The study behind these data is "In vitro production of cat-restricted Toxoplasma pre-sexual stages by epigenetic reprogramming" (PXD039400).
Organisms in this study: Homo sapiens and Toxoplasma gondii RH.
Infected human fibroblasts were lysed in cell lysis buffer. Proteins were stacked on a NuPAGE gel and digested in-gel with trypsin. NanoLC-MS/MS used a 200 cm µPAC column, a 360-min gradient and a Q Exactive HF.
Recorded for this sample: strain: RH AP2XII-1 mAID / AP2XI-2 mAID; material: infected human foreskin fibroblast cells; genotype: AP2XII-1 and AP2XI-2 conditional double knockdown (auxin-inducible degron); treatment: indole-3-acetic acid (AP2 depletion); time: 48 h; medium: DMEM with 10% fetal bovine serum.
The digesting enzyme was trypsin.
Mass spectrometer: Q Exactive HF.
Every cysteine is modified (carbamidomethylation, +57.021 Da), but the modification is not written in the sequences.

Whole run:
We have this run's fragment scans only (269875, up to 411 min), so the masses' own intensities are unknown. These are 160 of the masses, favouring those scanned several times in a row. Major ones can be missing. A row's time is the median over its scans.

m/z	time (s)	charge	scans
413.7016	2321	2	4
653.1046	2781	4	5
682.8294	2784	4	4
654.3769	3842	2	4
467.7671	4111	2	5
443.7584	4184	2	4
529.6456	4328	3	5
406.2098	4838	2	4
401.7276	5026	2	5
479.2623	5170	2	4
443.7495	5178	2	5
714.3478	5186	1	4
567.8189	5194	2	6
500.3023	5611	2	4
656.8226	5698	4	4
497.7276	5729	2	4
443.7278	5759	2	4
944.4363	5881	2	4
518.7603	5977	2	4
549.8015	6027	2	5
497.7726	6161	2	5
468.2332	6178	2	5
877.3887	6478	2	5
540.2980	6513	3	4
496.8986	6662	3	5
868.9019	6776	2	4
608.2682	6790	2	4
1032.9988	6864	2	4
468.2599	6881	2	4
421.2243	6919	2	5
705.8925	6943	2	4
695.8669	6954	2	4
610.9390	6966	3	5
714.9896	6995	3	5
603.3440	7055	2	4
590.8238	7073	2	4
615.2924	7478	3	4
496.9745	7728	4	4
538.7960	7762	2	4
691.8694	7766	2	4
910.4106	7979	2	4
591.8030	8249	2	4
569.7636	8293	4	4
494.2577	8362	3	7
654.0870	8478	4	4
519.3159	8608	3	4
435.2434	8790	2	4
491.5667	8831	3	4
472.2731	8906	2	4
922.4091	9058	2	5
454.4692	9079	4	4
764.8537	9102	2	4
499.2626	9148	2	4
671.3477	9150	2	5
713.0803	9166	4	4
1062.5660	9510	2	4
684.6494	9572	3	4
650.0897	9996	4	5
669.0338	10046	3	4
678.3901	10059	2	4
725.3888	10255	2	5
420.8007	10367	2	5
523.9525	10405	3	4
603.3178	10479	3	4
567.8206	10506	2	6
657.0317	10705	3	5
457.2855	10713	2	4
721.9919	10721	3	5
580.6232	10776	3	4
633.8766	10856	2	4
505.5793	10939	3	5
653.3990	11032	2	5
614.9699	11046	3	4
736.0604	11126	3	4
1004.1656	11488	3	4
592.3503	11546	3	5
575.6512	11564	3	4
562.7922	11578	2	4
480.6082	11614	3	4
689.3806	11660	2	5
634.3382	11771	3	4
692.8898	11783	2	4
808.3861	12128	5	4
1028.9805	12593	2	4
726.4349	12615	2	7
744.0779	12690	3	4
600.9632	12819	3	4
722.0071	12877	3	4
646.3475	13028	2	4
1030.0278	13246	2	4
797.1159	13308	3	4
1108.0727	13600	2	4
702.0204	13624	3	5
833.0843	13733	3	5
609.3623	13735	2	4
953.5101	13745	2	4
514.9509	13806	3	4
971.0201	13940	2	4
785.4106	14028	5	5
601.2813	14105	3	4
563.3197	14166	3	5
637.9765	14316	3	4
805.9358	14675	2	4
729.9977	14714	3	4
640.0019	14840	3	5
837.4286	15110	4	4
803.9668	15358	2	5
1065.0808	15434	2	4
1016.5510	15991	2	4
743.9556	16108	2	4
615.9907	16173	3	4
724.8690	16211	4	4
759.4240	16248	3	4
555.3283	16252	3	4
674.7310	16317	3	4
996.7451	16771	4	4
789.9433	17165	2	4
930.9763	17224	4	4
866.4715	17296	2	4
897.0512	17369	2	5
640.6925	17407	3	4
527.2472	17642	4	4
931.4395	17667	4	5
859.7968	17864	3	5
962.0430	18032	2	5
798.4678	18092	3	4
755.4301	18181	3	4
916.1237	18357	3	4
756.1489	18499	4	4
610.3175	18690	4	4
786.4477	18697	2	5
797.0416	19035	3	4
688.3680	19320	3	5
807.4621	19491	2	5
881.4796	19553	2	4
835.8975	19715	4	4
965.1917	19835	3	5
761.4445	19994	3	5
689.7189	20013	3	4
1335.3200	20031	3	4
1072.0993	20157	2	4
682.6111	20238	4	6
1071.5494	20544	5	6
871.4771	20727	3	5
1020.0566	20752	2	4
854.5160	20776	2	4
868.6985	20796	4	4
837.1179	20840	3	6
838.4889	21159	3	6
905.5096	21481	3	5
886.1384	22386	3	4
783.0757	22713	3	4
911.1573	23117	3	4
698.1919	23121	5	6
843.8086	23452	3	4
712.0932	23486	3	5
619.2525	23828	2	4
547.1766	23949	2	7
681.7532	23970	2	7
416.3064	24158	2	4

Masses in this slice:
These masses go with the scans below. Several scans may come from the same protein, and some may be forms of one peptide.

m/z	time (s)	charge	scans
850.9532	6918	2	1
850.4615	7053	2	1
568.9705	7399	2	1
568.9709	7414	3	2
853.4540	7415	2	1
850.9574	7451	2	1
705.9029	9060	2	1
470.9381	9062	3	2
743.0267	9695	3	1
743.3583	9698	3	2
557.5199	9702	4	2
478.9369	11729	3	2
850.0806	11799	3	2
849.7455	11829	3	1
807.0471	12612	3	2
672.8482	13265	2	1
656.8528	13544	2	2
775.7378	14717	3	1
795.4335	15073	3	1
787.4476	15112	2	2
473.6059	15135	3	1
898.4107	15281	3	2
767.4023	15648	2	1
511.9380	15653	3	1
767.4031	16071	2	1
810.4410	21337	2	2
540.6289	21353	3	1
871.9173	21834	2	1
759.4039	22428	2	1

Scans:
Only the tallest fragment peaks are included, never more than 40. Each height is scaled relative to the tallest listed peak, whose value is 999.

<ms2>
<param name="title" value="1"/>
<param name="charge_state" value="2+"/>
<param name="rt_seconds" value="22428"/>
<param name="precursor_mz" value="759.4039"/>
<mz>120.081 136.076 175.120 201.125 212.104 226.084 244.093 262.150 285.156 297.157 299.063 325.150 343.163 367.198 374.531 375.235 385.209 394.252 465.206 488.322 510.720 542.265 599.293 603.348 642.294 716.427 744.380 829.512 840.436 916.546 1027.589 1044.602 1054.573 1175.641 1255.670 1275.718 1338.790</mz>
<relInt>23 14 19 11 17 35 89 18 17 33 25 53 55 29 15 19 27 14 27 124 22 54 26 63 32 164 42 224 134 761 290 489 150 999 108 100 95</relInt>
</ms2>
Fragment annotation: y1 +R at 175.120, y2 +S at 262.150, y3 +L at 375.235, y4 +L at 488.322, y5 +D at 603.348, y6 +I at 716.427, y7 +L at 829.512, y8 +S at 916.546, y9 +Q at 1044.602, y10 +M at 1175.641, b2 +EN at 244.093, b3 +V at 343.163, y9-NH3 at 1027.589, b2-H2O at 226.084, b3-H2O at 325.150, internal SL at 201.125
Matches:
1. ENVMQSLIDLLSR [0.99]

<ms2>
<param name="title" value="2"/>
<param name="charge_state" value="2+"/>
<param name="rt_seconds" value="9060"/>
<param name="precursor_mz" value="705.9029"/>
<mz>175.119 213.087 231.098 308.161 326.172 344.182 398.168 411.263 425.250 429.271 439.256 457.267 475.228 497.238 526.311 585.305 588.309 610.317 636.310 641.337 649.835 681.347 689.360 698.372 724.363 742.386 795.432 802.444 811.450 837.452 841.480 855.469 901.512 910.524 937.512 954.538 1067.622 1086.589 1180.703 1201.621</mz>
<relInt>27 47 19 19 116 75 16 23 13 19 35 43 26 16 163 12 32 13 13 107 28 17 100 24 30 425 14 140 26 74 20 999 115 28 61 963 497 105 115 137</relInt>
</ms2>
Fragment annotation: y1 +R at 175.119, y4 +TLH at 526.311, y5 +D at 641.337, y6 +T at 742.386, y7 +L at 855.469, y8 +V at 954.538, y9 +L at 1067.622, y10 +L at 1180.703, b2 +ET at 231.098, b3 +L at 344.182, b4 +L at 457.267, y7-H2O at 837.452, y8-NH3 at 937.512, b2-H2O at 213.087, b3-H2O at 326.172, b4-H2O at 439.256, a4 at 429.271
Matches:
1. ETLLVLTDTLHR [0.99]

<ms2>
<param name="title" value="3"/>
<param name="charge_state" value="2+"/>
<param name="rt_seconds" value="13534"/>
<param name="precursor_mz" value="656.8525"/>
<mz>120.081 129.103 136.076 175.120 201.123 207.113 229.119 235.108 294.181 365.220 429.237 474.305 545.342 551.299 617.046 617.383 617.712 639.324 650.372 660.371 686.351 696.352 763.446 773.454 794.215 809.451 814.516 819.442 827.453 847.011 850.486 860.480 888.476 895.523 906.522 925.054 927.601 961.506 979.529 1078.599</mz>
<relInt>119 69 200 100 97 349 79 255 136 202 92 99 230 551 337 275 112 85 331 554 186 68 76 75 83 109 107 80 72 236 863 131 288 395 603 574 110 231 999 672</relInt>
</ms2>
Fragment annotation: y2 +FK at 294.181, y3 +A at 365.220, y4 +W at 551.299, y5 +V at 650.372, y6 +L at 763.446, y7 +S at 850.486, y8 +E at 979.529, y9 +V at 1078.599, b2 +AY at 235.108, y1-H2O at 129.103, y8-H2O at 961.506, a2 at 207.113, internal SL at 201.123, internal VE at 229.119, internal VESL at 429.237, immonium F at 120.081, immonium Y at 136.076
Matches:
1. AYVESLVWAFK [0.99]

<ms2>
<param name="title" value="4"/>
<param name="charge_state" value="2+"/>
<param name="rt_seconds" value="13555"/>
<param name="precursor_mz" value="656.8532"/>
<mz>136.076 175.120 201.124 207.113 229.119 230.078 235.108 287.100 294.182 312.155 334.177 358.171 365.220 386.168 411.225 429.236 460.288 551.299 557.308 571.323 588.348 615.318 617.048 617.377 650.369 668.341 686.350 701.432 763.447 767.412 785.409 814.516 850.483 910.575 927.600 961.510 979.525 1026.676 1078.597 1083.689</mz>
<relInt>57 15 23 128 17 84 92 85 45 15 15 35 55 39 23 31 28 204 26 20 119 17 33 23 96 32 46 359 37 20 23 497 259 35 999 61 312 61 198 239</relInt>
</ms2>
Same precursor as scan 3 and at about the same time. Shared peaks include scan 3's y2, y3, y4, y5, y6, y7, y8 and y9.
Fragment annotation: y2 +FK at 294.182, y3 +A at 365.220, y4 +W at 551.299, y5 +V at 650.369, y6 +L at 763.447, y7 +S at 850.483, y8 +E at 979.525, y9 +V at 1078.597, b2 +AY at 235.108, b3 +V at 334.177, y8-H2O at 961.510, a2 at 207.113, internal VESL at 429.236, immonium Y at 136.076
Matches:
1. AYVESLVWAFK [0.99]
Looks chimeric with: NDGVLLLQALTR (2+, m/z 656.88): y1 at 175.120, b2 at 230.078, b3 at 287.100, b4 at 386.168, y4 at 460.288, y5 at 588.348, y6 at 701.432, y7 at 814.516, y8 at 927.600, y9 at 1026.676, y10 at 1083.689

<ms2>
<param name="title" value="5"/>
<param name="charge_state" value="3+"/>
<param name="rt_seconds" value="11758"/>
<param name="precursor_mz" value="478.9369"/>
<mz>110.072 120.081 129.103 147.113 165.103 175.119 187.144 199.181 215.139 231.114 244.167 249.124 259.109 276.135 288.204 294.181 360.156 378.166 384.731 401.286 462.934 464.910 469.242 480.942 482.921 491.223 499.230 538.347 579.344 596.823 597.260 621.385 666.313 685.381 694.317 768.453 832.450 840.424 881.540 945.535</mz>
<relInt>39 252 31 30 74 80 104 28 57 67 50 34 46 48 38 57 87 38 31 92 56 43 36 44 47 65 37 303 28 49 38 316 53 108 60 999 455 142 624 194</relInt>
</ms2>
Fragment annotation: y1 +R at 175.119, y2 +I at 288.204, y3 +L at 401.286, y4 +H at 538.347, y5 +M[+15.9949] at 685.381, y6 +F at 832.450, y7 +I at 945.535, b2 +FQ at 276.135, y5-CH4SO at 621.385, y6-CH4SO at 768.453, y7-CH4SO at 881.540, b2-NH3 at 259.109, b3-NH3 at 360.156, immonium H at 110.072, immonium F at 120.081
Matches:
1. FQTLIFM[+15.9949]HLIR [0.99]

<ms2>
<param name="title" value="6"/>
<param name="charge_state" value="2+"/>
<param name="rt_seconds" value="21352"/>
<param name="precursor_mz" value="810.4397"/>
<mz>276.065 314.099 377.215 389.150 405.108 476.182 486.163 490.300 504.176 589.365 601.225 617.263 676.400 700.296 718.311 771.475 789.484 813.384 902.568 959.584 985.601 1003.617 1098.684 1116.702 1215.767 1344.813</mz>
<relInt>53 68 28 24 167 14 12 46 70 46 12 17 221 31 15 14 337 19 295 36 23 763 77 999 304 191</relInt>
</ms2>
Fragment annotation: y3 +TTR at 377.215, y4 +L at 490.300, y5 +V at 589.365, y6 +S at 676.400, y7 +L at 789.484, y8 +L at 902.568, y9 +T at 1003.617, y10 +L at 1116.702, y11 +V at 1215.767, y12 +E at 1344.813, b2 +DC at 276.065, b3 +E at 405.108, b4 +V at 504.176, b5 +L at 617.263, b6 +T at 718.311, y7-H2O at 771.475, y9-H2O at 985.601, y10-H2O at 1098.684, b4-H2O at 486.163, b6-H2O at 700.296, b7-H2O at 813.384, a4 at 476.182, internal CEV at 389.150
Matches:
1. DCEVLTLLSVLTTR [0.99]

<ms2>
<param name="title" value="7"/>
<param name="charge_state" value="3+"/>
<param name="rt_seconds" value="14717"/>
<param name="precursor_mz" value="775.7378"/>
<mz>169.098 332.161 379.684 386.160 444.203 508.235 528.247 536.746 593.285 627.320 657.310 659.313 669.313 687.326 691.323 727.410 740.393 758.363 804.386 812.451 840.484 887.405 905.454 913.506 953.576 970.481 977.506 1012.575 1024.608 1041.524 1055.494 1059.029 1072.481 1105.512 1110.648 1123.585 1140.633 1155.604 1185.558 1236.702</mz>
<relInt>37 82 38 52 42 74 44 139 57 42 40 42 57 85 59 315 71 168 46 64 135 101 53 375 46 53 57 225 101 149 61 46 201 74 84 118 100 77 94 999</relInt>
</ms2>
Fragment annotation: y6 at 812.451, y7 +T at 913.506, y8 +V at 1012.575, y9 +Q at 1140.633, b6 at 687.326, b7 +A at 758.363, b7^2 at 379.684, b8 +E at 887.405, b8^2 at 444.203, b9^2 +Q at 508.235, b10 +G at 1072.481, b10^2 at 536.746, b11 +L at 1185.558, b11^2 at 593.285, b12^2 +Q at 657.310, y10-NH3 at 1236.702, b3-H2O at 386.160, b6-H2O at 669.313
Matches:
1. HEHPSVAEQGLQVTYEFLLK [0.90]

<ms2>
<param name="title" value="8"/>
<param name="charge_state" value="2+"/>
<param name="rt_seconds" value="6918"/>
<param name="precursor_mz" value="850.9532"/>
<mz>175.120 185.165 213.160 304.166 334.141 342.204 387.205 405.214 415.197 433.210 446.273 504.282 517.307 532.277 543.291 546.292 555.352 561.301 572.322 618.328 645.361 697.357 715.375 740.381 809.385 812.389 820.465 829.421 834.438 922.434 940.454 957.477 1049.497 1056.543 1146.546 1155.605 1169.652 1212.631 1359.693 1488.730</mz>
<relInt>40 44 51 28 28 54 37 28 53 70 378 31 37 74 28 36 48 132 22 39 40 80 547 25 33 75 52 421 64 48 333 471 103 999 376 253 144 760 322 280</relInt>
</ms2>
Fragment annotation: y1 +R at 175.120, y4 +GLT at 446.273, y5 +N[+0.9840] at 561.301, y6 +G at 618.328, y7 +P at 715.375, y8 +N at 829.421, y9 +Q at 957.477, y10 +V at 1056.543, y11 +V at 1155.605, y12 +G at 1212.631, y13 +F at 1359.693, y14 +E at 1488.730, b2 +IV at 213.160, b3 +E at 342.204, b5 +FG at 546.292, b6 +V at 645.361, y5-H2O at 543.291, y7-H2O at 697.357, y8-NH3 at 812.389, y9-NH3 at 940.454, a2 at 185.165, internal FGV at 304.166, internal EFG at 334.141, internal VEFG at 433.210
Matches:
1. IVEFGVVQNPGN[+0.9840]GLTR [0.99]

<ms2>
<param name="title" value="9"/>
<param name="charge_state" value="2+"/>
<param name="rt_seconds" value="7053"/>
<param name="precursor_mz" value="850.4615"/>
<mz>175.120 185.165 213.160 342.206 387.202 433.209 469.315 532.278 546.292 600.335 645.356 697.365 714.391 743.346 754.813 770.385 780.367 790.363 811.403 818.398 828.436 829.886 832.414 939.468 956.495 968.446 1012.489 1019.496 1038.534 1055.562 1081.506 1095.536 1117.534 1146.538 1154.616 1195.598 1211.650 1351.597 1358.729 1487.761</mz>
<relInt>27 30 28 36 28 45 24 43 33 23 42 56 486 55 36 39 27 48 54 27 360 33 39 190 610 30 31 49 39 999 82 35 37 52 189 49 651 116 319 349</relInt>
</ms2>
Against scan 8, this peptide measures about 0.98 Da lighter. The peaks in common include that scan's b2, b3, b5, b6 and y1. Moved by the same mass: that scan's y7 to 714.391, y8 to 828.436, y9 to 956.495, y10 to 1055.562, y11 to 1154.616.
Fragment annotation: y1 +R at 175.120, y7 at 714.391, y8 +N at 828.436, y9 +Q at 956.495, y10 +V at 1055.562, y11 +V at 1154.616, y12 +G at 1211.650, y13 +F at 1358.729, y14 +E at 1487.761, b2 +IV at 213.160, b3 +E at 342.206, b5 +FG at 546.292, b6 +V at 645.356, y7-NH3 at 697.365, y8-NH3 at 811.403, y9-NH3 at 939.468, y10-NH3 at 1038.534, a2 at 185.165, internal VEFG at 433.209
Matches:
1. IVEFGVVQNPGNGLTR [0.99]

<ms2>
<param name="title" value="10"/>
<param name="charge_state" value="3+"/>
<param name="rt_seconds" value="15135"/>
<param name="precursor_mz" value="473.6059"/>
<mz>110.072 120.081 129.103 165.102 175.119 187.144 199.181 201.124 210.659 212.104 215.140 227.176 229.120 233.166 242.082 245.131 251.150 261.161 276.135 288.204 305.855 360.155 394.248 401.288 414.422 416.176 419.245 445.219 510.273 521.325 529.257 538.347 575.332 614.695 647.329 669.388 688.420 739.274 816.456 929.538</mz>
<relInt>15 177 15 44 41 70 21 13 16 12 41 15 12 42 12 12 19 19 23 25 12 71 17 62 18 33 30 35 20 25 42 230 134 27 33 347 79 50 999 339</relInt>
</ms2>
Relative to scan 5, the neutral mass is about 15.99 Da lighter. Recurring here: that scan's b2, y1, y2, y3 and y4. Shifted by that mass: scan 5's y5 to 669.388, y6 to 816.456, y7 to 929.538.
Fragment annotation: y1 +R at 175.119, y2 +I at 288.204, y3 +L at 401.288, y4 +H at 538.347, y5 +M at 669.388, y6 +F at 816.456, y7 +I at 929.538, b2 +FQ at 276.135, y4-NH3 at 521.325, y4-NH3^2 at 261.161, b3-NH3 at 360.155, internal TL-CO at 187.144, internal LI-CO at 199.181, internal TL at 215.140, internal LI at 227.176, internal HL at 251.150, internal FMH at 416.176, internal IFMH at 529.257, immonium H at 110.072, immonium F at 120.081
Matches:
1. FQTLIFMHLIR [0.99]

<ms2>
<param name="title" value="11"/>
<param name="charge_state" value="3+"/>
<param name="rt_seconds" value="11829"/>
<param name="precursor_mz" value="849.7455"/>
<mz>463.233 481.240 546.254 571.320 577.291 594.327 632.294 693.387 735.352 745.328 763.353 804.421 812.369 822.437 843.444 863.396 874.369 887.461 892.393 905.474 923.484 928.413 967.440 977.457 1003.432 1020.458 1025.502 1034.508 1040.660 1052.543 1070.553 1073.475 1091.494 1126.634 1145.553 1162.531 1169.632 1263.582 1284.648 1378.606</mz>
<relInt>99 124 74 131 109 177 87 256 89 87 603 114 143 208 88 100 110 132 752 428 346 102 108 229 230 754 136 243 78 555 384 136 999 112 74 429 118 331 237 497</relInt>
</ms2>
Fragment annotation: y4 at 577.291, y6 +GE at 763.353, y7 +E at 892.393, y8 +Q at 1020.458, y9 +A at 1091.494, y9^2 at 546.254, y10 +A at 1162.531, y11 +T at 1263.582, y11^2 at 632.294, y12 +D at 1378.606, y15^2 +TFV at 863.396, y17^2 +VE at 977.457, y19^3 +HL at 735.352, b4 at 481.240, b5 +L at 594.327, b6 +V at 693.387, b7 +E at 822.437, b8 +T at 923.484, b9 +F at 1070.553, b10 +V at 1169.632, b11 +D at 1284.648, y8-NH3 at 1003.432, y9-H2O at 1073.475, b4-H2O at 463.233, b7-H2O at 804.421, b8-H2O at 905.474, b9-H2O at 1052.543
Matches:
1. ETLHLVETFVDTAAQEGENCRK [0.99]

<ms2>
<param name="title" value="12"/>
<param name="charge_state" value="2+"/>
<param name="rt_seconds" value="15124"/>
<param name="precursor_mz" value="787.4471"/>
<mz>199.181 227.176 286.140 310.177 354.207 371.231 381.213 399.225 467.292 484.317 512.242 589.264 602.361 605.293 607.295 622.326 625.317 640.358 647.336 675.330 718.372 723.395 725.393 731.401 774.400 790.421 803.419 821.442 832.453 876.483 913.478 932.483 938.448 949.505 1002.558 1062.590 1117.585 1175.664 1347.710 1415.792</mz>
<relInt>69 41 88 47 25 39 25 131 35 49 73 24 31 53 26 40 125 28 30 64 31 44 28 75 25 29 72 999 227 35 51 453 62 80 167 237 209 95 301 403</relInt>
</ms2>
Fragment annotation: y2 +YK at 310.177, y4 +SD at 512.242, y5 +L at 625.317, y7 +PV at 821.442, y8 +Q at 949.505, y9 +L at 1062.590, y10 +L at 1175.664, y12 +GD at 1347.710, b2 +LL at 227.176, b4 +GD at 399.225, y7-H2O at 803.419, y8-NH3 at 932.483, b4-H2O at 381.213, a2 at 199.181, a4 at 371.231, internal LGD at 286.140
Matches:
1. LLGDLLQPVLSDYK [0.99]
Looks chimeric with: VISPQEFCTAIDAVTEADIKR (3+, m/z 788.40): y5 at 602.361, y6 at 731.401, y7 at 832.453, y9 at 1002.558, y10 at 1117.585

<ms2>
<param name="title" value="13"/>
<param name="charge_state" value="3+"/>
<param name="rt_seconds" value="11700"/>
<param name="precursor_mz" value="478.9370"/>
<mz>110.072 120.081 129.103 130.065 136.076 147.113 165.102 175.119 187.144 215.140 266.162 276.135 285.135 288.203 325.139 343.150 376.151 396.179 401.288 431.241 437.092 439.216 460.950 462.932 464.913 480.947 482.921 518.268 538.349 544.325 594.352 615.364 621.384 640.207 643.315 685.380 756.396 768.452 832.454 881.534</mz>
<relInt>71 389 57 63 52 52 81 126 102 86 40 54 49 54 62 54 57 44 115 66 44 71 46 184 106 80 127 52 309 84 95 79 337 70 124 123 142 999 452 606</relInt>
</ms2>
The same precursor as scan 5. Shared peaks include scan 5's b2, y1, y2, y3, y4, y5 and y6.
Fragment annotation: y1 +R at 175.119, y2 +I at 288.203, y3 +L at 401.288, y4 +H at 538.349, y5 +M[+15.9949] at 685.380, y6 +F at 832.454, b2 +FQ at 276.135, y5-CH4SO at 621.384, y6-CH4SO at 768.452, y7-CH4SO at 881.534, immonium H at 110.072, immonium F at 120.081
Matches:
1. FQTLIFM[+15.9949]HLIR [0.99]

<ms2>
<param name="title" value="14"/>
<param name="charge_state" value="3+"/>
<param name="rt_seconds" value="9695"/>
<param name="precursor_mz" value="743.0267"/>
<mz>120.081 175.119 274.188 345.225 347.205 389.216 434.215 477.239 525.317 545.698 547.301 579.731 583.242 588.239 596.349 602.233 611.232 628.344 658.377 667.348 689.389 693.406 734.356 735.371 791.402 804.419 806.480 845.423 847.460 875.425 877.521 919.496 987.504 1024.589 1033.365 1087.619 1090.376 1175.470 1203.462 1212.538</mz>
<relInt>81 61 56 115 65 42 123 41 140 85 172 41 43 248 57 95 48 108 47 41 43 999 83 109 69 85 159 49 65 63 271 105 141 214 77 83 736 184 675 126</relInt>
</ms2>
Fragment annotation: y4 at 525.317, y5 +A at 596.349, y6 +P at 693.406, y6^2 at 347.205, y7 +L at 806.480, y8 +A at 877.521, y9 +F at 1024.589, b5 at 611.232, b8 +CFD at 1033.365, b9 +G at 1090.376, b9^2 at 545.698, b10 +L at 1203.462, b10^2 at 602.233, a5 at 583.242, a10 at 1175.470, internal GLFA at 389.216, internal PAHQ at 434.215, immonium F at 120.081
Matches:
1. ACNQHCFDGLFALPAHQLK [0.99]

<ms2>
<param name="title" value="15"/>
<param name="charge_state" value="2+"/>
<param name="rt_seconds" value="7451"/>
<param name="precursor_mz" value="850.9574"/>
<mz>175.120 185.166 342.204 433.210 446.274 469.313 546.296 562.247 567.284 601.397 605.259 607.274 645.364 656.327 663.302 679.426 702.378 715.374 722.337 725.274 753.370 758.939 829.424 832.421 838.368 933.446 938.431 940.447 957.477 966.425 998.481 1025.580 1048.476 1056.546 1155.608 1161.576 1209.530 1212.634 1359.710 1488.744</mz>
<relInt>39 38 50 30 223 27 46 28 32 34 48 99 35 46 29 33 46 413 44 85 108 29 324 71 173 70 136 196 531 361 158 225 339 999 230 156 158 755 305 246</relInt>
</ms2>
Same precursor as scan 8, but 9 min later. Shared peaks include that scan's y7, y8, y9, y10, y11, y12, y13 and y14.
Fragment annotation: y1 +R at 175.120, y4 +GLT at 446.274, y7 +PGN[+0.9840] at 715.374, y8 +N at 829.424, y9 +Q at 957.477, y10 +V at 1056.546, y11 +V at 1155.608, y12 +G at 1212.634, y13 +F at 1359.710, y14 +E at 1488.744, b3 +IVE at 342.204, b5 +FG at 546.296, b6 +V at 645.364, y9-NH3 at 940.447, a2 at 185.166, internal VEFG at 433.210
Matches:
1. IVEFGVVQNPGN[+0.9840]GLTR [0.95]

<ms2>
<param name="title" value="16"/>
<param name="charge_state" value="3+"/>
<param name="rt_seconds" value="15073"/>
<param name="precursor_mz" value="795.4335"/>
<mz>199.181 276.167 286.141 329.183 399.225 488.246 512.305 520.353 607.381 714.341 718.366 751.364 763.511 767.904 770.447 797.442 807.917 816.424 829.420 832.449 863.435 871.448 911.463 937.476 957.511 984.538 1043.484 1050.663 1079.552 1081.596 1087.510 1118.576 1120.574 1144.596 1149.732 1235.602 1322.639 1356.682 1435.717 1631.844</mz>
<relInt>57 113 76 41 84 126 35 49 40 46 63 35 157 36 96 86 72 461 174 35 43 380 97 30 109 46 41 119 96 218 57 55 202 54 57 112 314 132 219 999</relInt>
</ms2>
Against scan 12, the neutral mass is about 810.40 Da heavier. The peaks in common include that scan's b4. Shifted by that mass: scan 12's y2 to 1120.574 (y9 here), y4 to 1322.639 (y11 here), y5 to 1435.717 (y12 here), y7 to 1631.844 (y14 here).
Fragment annotation: y2 +TR at 276.167, y4 +PD at 488.246, y7 +NNI at 829.420, y8 +K at 957.511, y9 +Y at 1120.574, y10 +D at 1235.602, y11 +S at 1322.639, y12 +L at 1435.717, y12^2 at 718.366, y13^2 +V at 767.904, y14 +P at 1631.844, y14^2 at 816.424, y19^2 at 1079.552, b4 at 399.225, b5 +L at 512.305, y14-NH3^2 at 807.917, y15-H2O^2 at 871.448, y17-H2O^2 at 984.538, b6-H2O at 607.381, a2 at 199.181, internal LGD at 286.141
Matches:
1. LLGDLLQPVLSDYKNNIPDTR [0.99]

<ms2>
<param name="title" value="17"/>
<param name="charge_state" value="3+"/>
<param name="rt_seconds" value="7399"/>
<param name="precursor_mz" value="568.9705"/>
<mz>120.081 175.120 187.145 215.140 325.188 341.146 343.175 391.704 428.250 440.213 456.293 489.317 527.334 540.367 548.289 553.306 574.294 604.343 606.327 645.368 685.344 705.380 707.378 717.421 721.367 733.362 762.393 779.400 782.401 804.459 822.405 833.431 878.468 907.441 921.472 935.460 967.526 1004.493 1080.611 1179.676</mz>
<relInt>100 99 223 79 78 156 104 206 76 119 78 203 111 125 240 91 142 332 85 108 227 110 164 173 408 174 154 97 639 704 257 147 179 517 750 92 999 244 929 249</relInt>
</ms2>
Fragment annotation: y1 +R at 175.120, y4 +VSK at 489.317, y5 +D at 604.343, y6 +L at 717.421, y7 +S at 804.459, y8 +Y at 967.526, y9 +L at 1080.611, y10 +V at 1179.676, y11-H2O^2 at 645.368, internal PDQ at 341.146, internal PDQV at 440.213
Matches:
1. ANPDQVLYSLDVSKR [0.99]

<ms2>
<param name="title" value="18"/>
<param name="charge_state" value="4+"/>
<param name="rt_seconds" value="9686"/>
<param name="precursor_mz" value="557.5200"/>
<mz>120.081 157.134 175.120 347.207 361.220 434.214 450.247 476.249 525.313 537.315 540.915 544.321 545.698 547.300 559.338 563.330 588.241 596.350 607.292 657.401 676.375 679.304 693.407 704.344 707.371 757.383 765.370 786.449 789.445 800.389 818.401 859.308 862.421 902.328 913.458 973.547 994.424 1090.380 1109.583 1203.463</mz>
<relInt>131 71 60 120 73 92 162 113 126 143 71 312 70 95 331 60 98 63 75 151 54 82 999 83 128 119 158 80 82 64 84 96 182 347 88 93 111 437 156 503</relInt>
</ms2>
Same neutral mass as scan 14, in a different charge state and at about the same time. Recurring here: scan 14's b9, b9^2, b10, y4, y5, y6 and y6^2.
Fragment annotation: y4 at 525.313, y5 +A at 596.350, y6 +P at 693.407, y6^2 at 347.207, b9 at 1090.380, b9^2 at 545.698, b10 +L at 1203.463, y6-NH3 at 676.375, internal PAHQ at 434.214, internal AHQL at 450.247, internal PAHQL at 547.300, immonium F at 120.081
Matches:
1. ACNQHCFDGLFALPAHQLK [0.90]

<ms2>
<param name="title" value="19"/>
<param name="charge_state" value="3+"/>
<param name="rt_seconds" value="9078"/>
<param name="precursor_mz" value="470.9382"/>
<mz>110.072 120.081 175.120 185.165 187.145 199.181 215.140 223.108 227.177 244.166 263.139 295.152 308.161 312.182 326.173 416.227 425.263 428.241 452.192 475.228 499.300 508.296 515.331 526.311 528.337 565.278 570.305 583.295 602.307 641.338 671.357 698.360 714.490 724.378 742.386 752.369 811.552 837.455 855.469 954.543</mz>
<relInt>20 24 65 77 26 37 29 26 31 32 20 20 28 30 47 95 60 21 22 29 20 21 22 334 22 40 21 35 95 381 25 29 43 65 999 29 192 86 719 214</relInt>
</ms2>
Same neutral mass as scan 2, in a different charge state and at about the same time. The peaks in common include that scan's y1, y4, y5, y6, y7 and y8.
Fragment annotation: y1 +R at 175.120, y2 +H at 312.182, y3 +L at 425.263, y4 +T at 526.311, y5 +D at 641.338, y6 +T at 742.386, y7 +L at 855.469, y7^2 at 428.241, y8 +V at 954.543, y2-NH3 at 295.152, y4-H2O at 508.296, y6-H2O at 724.378, y7-H2O at 837.455, b3-H2O at 326.173, internal TL-CO at 187.145, internal LL-CO at 199.181, internal TL at 215.140, internal LL at 227.177, immonium H at 110.072
Matches:
1. ETLLVLTDTLHR [0.99]

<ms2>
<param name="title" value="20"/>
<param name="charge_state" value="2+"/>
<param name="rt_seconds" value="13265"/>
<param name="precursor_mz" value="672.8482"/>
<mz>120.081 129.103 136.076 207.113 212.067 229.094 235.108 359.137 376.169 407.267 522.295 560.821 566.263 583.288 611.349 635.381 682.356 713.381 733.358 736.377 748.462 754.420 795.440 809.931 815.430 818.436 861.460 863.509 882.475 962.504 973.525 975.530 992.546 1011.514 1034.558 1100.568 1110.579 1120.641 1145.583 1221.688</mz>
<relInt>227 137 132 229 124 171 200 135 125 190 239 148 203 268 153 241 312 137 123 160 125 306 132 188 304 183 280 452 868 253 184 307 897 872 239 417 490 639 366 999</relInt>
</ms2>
Compared with scan 4, the neutral mass is about 31.99 Da heavier. Recurring here: that scan's b2. Shifted by that mass: that scan's y4 to 583.288, y5 to 682.356, y6 to 795.440, y7 to 882.475, y8 to 1011.514.
Fragment annotation: y4 at 583.288, y5 +V at 682.356, y6 +L at 795.440, y7 +S at 882.475, y8 +E at 1011.514, y9 +V at 1110.579, b2 +AY at 235.108, y1-H2O at 129.103, y4-NH3 at 566.263, a2 at 207.113, immonium F at 120.081, immonium Y at 136.076
Matches:
1. AYVESLVW[+31.9898]AFK [0.85]

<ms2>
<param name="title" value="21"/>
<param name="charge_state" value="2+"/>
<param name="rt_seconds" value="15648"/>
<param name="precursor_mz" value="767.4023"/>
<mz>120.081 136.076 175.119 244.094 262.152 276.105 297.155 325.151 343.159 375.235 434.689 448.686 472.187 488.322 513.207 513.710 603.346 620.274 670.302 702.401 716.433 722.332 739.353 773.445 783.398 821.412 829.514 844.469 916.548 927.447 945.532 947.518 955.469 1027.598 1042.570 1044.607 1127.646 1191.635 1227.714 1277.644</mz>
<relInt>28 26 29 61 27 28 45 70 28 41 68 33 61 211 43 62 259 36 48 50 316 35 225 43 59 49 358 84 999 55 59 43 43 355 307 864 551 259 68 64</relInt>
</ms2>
Compared with scan 1, this peptide measures about 16.00 Da heavier. Shared peaks include scan 1's y2, y3, y4, y5, y6, y7, y8 and y9. Moved by the same mass: scan 1's y10 to 1191.635.
Fragment annotation: y1 +R at 175.119, y2 +S at 262.152, y3 +L at 375.235, y4 +L at 488.322, y5 +D at 603.346, y6 +I at 716.433, y7 +L at 829.514, y8 +S at 916.548, y9 +Q at 1044.607, y10 +M[+15.9949] at 1191.635, b2 +EN at 244.094, b3 +V at 343.159, y10-CH4SO at 1127.646, b3-H2O at 325.151, b4-H2O at 472.187
Matches:
1. ENVM[+15.9949]QSLIDLLSR [0.99]

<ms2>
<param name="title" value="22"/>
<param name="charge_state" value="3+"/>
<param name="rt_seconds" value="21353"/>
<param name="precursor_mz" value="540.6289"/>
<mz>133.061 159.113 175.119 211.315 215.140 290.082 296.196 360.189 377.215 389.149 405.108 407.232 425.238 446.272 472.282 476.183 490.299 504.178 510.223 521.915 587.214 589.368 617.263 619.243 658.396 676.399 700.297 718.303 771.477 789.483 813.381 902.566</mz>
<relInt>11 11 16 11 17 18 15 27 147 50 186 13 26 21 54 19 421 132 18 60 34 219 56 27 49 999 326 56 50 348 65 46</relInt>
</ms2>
The same neutral mass as scan 6, at another charge and at about the same time. Recurring here: scan 6's b5, b6, y3, y4, y5, y6, y7 and y8.
Fragment annotation: y1 +R at 175.119, y3 +TT at 377.215, y4 +L at 490.299, y5 +V at 589.368, y6 +S at 676.399, y7 +L at 789.483, y8 +L at 902.566, b3 +DCE at 405.108, b4 +V at 504.178, b5 +L at 617.263, b6 +T at 718.303, y3-NH3 at 360.189, y6-H2O at 658.396, y7-H2O at 771.477, b6-H2O at 700.297, b7-H2O at 813.381, a4 at 476.183, internal LT at 215.140, internal CE at 290.082, internal CEV at 389.149
Matches:
1. DCEVLTLLSVLTTR [0.99]

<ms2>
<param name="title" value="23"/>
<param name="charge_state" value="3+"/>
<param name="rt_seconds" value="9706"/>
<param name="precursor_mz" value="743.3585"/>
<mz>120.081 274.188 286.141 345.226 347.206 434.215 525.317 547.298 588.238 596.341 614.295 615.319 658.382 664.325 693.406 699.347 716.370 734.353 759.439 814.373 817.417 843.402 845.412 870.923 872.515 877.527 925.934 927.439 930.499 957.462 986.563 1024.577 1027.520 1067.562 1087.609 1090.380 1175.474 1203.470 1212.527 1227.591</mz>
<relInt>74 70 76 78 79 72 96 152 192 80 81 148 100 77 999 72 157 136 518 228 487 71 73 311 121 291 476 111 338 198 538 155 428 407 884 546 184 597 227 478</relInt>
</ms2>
Fragment annotation: y4 at 525.317, y5 +A at 596.341, y6 +P at 693.406, y6^2 at 347.206, y8 +AL at 877.527, b9 at 1090.380, b10 +L at 1203.470, a10 at 1175.474, internal DGL at 286.141, internal PAHQ at 434.215, internal PAHQL at 547.298, immonium F at 120.081
Matches:
1. ACNQHCFDGLFALPAHQLK as its M+1 isotope [0.90]

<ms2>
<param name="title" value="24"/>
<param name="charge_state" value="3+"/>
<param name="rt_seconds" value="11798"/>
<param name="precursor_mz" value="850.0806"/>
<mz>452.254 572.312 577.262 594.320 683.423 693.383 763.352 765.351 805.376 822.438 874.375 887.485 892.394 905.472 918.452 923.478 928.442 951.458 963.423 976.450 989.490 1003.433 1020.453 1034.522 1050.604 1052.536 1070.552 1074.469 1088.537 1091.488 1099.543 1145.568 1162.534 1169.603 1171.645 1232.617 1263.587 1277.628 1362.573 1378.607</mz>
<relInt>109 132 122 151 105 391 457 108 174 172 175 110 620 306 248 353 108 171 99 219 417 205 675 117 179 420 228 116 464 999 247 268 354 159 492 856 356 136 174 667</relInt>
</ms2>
Fragment annotation: y6 at 763.352, y7 +E at 892.394, y8 +Q at 1020.453, y9 +A at 1091.488, y10 +A at 1162.534, y11 +T at 1263.587, y12 +D at 1378.607, b5 at 594.320, b6 +V at 693.383, b7 +E at 822.438, b8 +T at 923.478, b9 +F at 1070.552, b10 +V at 1169.603, y7-H2O at 874.375, y8-NH3 at 1003.433, y9-NH3 at 1074.469, b8-H2O at 905.472, b9-H2O at 1052.536
Matches:
1. ETLHLVETFVDTAAQEGENCRK as its M+1 isotope [0.98]

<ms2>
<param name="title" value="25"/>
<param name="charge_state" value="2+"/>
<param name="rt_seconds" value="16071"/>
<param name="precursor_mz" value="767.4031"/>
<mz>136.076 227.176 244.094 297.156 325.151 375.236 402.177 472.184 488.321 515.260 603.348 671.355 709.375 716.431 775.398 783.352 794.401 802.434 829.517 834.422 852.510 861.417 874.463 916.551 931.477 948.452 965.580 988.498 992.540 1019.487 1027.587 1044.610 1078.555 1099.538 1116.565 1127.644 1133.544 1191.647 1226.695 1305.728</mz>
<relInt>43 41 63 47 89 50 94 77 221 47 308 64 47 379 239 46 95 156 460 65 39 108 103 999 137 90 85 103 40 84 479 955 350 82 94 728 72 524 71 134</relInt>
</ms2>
The same precursor as scan 21, but 7 min later. The peaks in common include scan 21's y3, y4, y5, y6, y7, y8, y9 and y10.
Fragment annotation: y3 +LSR at 375.236, y4 +L at 488.321, y5 +D at 603.348, y6 +I at 716.431, y7 +L at 829.517, y8 +S at 916.551, y9 +Q at 1044.610, y10 +M[+15.9949] at 1191.647, b2 +EN at 244.094, y9-NH3 at 1027.587, y10-CH4SO at 1127.644, b3-H2O at 325.151, b4-H2O at 472.184, internal LI at 227.176
Matches:
1. ENVM[+15.9949]QSLIDLLSR [0.99]

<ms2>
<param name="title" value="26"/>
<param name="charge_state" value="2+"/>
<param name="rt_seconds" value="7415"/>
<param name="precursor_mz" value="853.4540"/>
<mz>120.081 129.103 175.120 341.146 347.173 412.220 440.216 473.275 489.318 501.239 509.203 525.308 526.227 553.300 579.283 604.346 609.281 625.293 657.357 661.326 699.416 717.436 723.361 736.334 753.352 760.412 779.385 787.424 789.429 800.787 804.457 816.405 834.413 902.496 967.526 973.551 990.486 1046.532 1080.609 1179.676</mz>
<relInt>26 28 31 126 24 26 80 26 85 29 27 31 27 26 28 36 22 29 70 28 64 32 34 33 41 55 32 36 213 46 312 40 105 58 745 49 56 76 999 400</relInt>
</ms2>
Fragment annotation: y1 +R at 175.120, y4 +VSK at 489.318, y5 +D at 604.346, y6 +L at 717.436, y7 +S at 804.457, y8 +Y at 967.526, y9 +L at 1080.609, y10 +V at 1179.676, y13^2 +PDQ at 760.412, b5 at 526.227, b6 +V at 625.293, y6-H2O at 699.416, b5-NH3 at 509.203, internal PDQ at 341.146, internal PDQV at 440.216, internal PDQVL at 553.300
Matches:
1. ANPDQVLYSLDVSKR as its M+1 isotope [0.99]

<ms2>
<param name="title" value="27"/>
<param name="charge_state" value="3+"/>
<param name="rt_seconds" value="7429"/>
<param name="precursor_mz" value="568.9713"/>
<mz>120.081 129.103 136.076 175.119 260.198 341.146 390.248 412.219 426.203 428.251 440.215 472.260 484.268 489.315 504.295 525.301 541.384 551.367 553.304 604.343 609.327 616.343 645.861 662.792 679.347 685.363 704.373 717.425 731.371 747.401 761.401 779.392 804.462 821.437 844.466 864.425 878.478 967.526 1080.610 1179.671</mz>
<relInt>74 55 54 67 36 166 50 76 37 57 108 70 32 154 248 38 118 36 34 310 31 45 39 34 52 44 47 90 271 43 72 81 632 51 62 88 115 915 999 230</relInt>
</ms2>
Same precursor as scan 17. Shared peaks include scan 17's y1, y4, y5, y6, y7, y8, y9 and y10.
Fragment annotation: y1 +R at 175.119, y3 +SK at 390.248, y4 +V at 489.315, y5 +D at 604.343, y6 +L at 717.425, y7 +S at 804.462, y8 +Y at 967.526, y8^2 at 484.268, y9 +L at 1080.610, y10 +V at 1179.671, y11-NH3^2 at 645.861, internal PDQ at 341.146, internal PDQV at 440.215, internal PDQVL at 553.304, immonium Y at 136.076
Matches:
1. ANPDQVLYSLDVSKR [0.99]

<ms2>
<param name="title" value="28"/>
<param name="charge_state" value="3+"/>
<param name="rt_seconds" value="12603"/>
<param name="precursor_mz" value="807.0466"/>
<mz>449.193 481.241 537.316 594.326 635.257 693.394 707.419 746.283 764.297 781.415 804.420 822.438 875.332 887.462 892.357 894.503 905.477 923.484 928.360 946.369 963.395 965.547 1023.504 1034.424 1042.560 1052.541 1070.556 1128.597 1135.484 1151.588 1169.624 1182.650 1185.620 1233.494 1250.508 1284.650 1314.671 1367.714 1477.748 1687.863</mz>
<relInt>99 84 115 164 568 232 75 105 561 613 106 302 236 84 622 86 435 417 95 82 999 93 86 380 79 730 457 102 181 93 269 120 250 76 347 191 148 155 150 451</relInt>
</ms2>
Compared with scan 11, this peptide measures about 128.10 Da lighter. Recurring here: that scan's b4, b5, b6, b7, b8, b9, b10 and b11. Moved by the same mass: that scan's y4 to 449.193 (y3 here), y6 to 635.257 (y5 here), y7 to 764.297 (y6 here), y8 to 892.357 (y7 here), y9 to 963.395 (y8 here).
Fragment annotation: y3 +NCR at 449.193, y5 +GE at 635.257, y6 +E at 764.297, y7 +Q at 892.357, y8 +A at 963.395, y9 +A at 1034.424, y10 +T at 1135.484, y11 +D at 1250.508, b4 at 481.241, b5 +L at 594.326, b6 +V at 693.394, b7 +E at 822.438, b8 +T at 923.484, b9 +F at 1070.556, b10 +V at 1169.624, b11 +D at 1284.650, y6-H2O at 746.283, y7-NH3 at 875.332, y8-NH3 at 946.369, b7-H2O at 804.420, b8-H2O at 905.477, b9-H2O at 1052.541, a9 at 1042.560
Matches:
1. ETLHLVETFVDTAAQEGENCR [0.99]

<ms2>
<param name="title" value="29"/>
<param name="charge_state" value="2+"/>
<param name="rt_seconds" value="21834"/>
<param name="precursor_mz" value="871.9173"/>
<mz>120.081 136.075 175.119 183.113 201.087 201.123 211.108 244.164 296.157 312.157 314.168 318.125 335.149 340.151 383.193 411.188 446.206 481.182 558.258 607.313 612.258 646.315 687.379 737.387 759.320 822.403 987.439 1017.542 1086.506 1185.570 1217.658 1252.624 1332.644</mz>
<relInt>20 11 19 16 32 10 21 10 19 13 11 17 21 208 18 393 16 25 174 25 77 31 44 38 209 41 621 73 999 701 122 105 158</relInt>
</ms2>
Fragment annotation: y1 +R at 175.119, y2 +C at 335.149, y4 +NY at 612.258, y5 +F at 759.320, y7 +DL at 987.439, y8 +V at 1086.506, y9 +V at 1185.570, y10 +F at 1332.644, b2 +[-17.0265]-QV at 211.108, b3 +E at 340.151, b4 +A at 411.188, b5 +F at 558.258, y2-NH3 at 318.125, y3-NH3 at 481.182, a2 at 183.113, a3 at 312.157, a4 at 383.193, internal EA at 201.087, immonium F at 120.081, immonium Y at 136.075
Matches:
1. [-17.0265]-QVEAFVVDLFNYCR [0.99]

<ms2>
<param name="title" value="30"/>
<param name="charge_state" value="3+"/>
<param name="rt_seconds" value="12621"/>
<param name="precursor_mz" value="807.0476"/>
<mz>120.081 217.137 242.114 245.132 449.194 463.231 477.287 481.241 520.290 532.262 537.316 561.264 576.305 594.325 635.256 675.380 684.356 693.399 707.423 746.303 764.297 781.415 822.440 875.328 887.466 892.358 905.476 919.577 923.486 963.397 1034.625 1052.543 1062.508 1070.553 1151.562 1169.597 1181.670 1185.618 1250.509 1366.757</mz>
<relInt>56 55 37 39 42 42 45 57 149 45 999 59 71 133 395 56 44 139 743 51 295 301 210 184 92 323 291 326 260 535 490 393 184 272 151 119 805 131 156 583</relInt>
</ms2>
Same precursor as scan 28 and at about the same time. The peaks in common include that scan's b8, b9, y3, y5, y6, y7, y8 and y11.
Fragment annotation: y3 +NCR at 449.194, y5 +GE at 635.256, y6 +E at 764.297, y7 +Q at 892.358, y8 +A at 963.397, y11 +DTA at 1250.509, b4 at 481.241, b5 +L at 594.325, b6 +V at 693.399, b7 +E at 822.440, b8 +T at 923.486, b9 +F at 1070.553, y7-NH3 at 875.328, b4-H2O at 463.231, b6-H2O at 675.380, b8-H2O at 905.476, b9-H2O at 1052.543, immonium F at 120.081
Matches:
1. ETLHLVETFVDTAAQEGENCR [0.99]
Looks chimeric with: MLGQFDLVGIPPAPR (2+, m/z 805.94): b2 at 245.132, y5 at 537.316, y7 at 707.423, y9 at 919.577, y11 at 1181.670, y13 at 1366.757

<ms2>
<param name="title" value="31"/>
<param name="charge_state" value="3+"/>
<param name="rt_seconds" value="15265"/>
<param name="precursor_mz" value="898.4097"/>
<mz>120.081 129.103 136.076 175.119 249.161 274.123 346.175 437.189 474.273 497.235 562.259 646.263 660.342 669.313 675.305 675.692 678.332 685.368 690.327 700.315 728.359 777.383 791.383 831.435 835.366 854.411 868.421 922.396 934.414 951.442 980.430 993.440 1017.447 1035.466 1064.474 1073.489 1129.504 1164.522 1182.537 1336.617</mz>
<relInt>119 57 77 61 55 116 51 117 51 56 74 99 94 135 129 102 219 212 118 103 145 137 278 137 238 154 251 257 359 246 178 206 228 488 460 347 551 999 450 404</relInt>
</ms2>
Fragment annotation: y7 at 868.421, b7 at 934.414, b8 +T at 1035.466, b9 +F at 1182.537, b11 +PG at 1336.617, y1-H2O at 129.103, b8-H2O at 1017.447, b9-H2O at 1164.522, internal PGVQD at 497.235, immonium F at 120.081
Matches:
1. LFEFMHETFPGVQDM[+15.9949]ACETFLK [0.60]

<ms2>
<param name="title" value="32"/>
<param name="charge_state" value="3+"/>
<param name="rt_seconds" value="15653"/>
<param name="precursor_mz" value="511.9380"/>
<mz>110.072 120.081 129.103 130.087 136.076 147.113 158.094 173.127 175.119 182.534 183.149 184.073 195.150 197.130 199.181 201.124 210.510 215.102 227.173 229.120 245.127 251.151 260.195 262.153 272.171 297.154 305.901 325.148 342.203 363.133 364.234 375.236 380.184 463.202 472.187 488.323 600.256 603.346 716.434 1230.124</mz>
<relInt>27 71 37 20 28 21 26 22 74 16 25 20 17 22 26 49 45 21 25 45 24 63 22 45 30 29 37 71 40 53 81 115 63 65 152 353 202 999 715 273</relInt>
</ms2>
The same neutral mass as scan 25, at another charge, but 7 min earlier. Shared peaks include scan 25's y3, y4, y5 and y6.
Fragment annotation: y1 +R at 175.119, y2 +S at 262.153, y3 +L at 375.236, y4 +L at 488.323, y5 +D at 603.346, y6 +I at 716.434, y1-NH3 at 158.094, y2-NH3 at 245.127, b3-H2O at 325.148, b4-H2O at 472.187, b5-H2O at 600.256, internal SL-CO at 173.127, internal SL at 201.124, internal ID at 229.120, internal LID at 342.203, internal M[+15.9949]QS at 363.133
Matches:
1. ENVM[+15.9949]QSLIDLLSR [0.98]

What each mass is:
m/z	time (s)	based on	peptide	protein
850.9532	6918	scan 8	IVEFGVVQNPGN[+0.9840]GLTR	Exportin, putative (B9QCZ2)
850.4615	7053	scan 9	IVEFGVVQNPGNGLTR	Exportin, putative (B9QCZ2)
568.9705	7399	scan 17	ANPDQVLYSLDVSKR	Exportin, putative (B9QCZ2)
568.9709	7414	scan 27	ANPDQVLYSLDVSKR	Exportin, putative (B9QCZ2)
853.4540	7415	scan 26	ANPDQVLYSLDVSKR as its M+1 isotope	Exportin, putative (B9QCZ2)
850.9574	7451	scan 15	IVEFGVVQNPGN[+0.9840]GLTR	Exportin, putative (B9QCZ2)
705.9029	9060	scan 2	ETLLVLTDTLHR	Exportin, putative (B9QCZ2)
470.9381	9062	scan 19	ETLLVLTDTLHR	Exportin, putative (B9QCZ2)
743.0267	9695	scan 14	ACNQHCFDGLFALPAHQLK	Exportin, putative (B9QCZ2)
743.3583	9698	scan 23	ACNQHCFDGLFALPAHQLK as its M+1 isotope	Exportin, putative (B9QCZ2)
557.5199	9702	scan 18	ACNQHCFDGLFALPAHQLK	Exportin, putative (B9QCZ2)
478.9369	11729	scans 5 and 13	FQTLIFM[+15.9949]HLIR	Exportin, putative (B9QCZ2)
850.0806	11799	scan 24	ETLHLVETFVDTAAQEGENCRK as its M+1 isotope	Exportin, putative (B9QCZ2)
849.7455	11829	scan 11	ETLHLVETFVDTAAQEGENCRK	Exportin, putative (B9QCZ2)
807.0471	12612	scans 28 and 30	ETLHLVETFVDTAAQEGENCR	Exportin, putative (B9QCZ2)
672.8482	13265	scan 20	AYVESLVW[+31.9898]AFK	Exportin, putative (B9QCZ2)
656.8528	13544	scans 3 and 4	AYVESLVWAFK	Exportin, putative (B9QCZ2)
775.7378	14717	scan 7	HEHPSVAEQGLQVTYEFLLK	Exportin, putative (B9QCZ2)
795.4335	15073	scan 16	LLGDLLQPVLSDYKNNIPDTR	Exportin, putative (B9QCZ2)
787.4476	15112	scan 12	LLGDLLQPVLSDYK	Exportin, putative (B9QCZ2)
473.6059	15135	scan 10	FQTLIFMHLIR	Exportin, putative (B9QCZ2)
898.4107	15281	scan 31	LFEFMHETFPGVQDM[+15.9949]ACETFLK (uncertain)	Exportin, putative (B9QCZ2), if the peptide is right
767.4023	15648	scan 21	ENVM[+15.9949]QSLIDLLSR	Exportin, putative (B9QCZ2)
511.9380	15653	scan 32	ENVM[+15.9949]QSLIDLLSR	Exportin, putative (B9QCZ2)
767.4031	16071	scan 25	ENVM[+15.9949]QSLIDLLSR	Exportin, putative (B9QCZ2)
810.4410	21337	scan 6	DCEVLTLLSVLTTR	Exportin, putative (B9QCZ2)
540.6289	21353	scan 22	DCEVLTLLSVLTTR	Exportin, putative (B9QCZ2)
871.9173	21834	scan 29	[-17.0265]-QVEAFVVDLFNYCR	Exportin, putative (B9QCZ2)
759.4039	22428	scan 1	ENVMQSLIDLLSR	Exportin, putative (B9QCZ2)

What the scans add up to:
- Scans 1, 2, 3, 4, 5, 6, 7, 8, 9, 10, 11, 12, 13, 14, 15, 16, 17, 18, 19, 20, 21, 22, 23, 24, 25, 26, 27, 28, 29, 30 and 32: 14 peptides of Exportin, putative (BN1205_002330, B9QCZ2, Toxoplasma gondii). These scans cover residues 720-734, 801-822, 828-862, 906-955, 978-989, 994-1033 and 1042-1055 of its 1125 residues. Scan 31 may belong here too.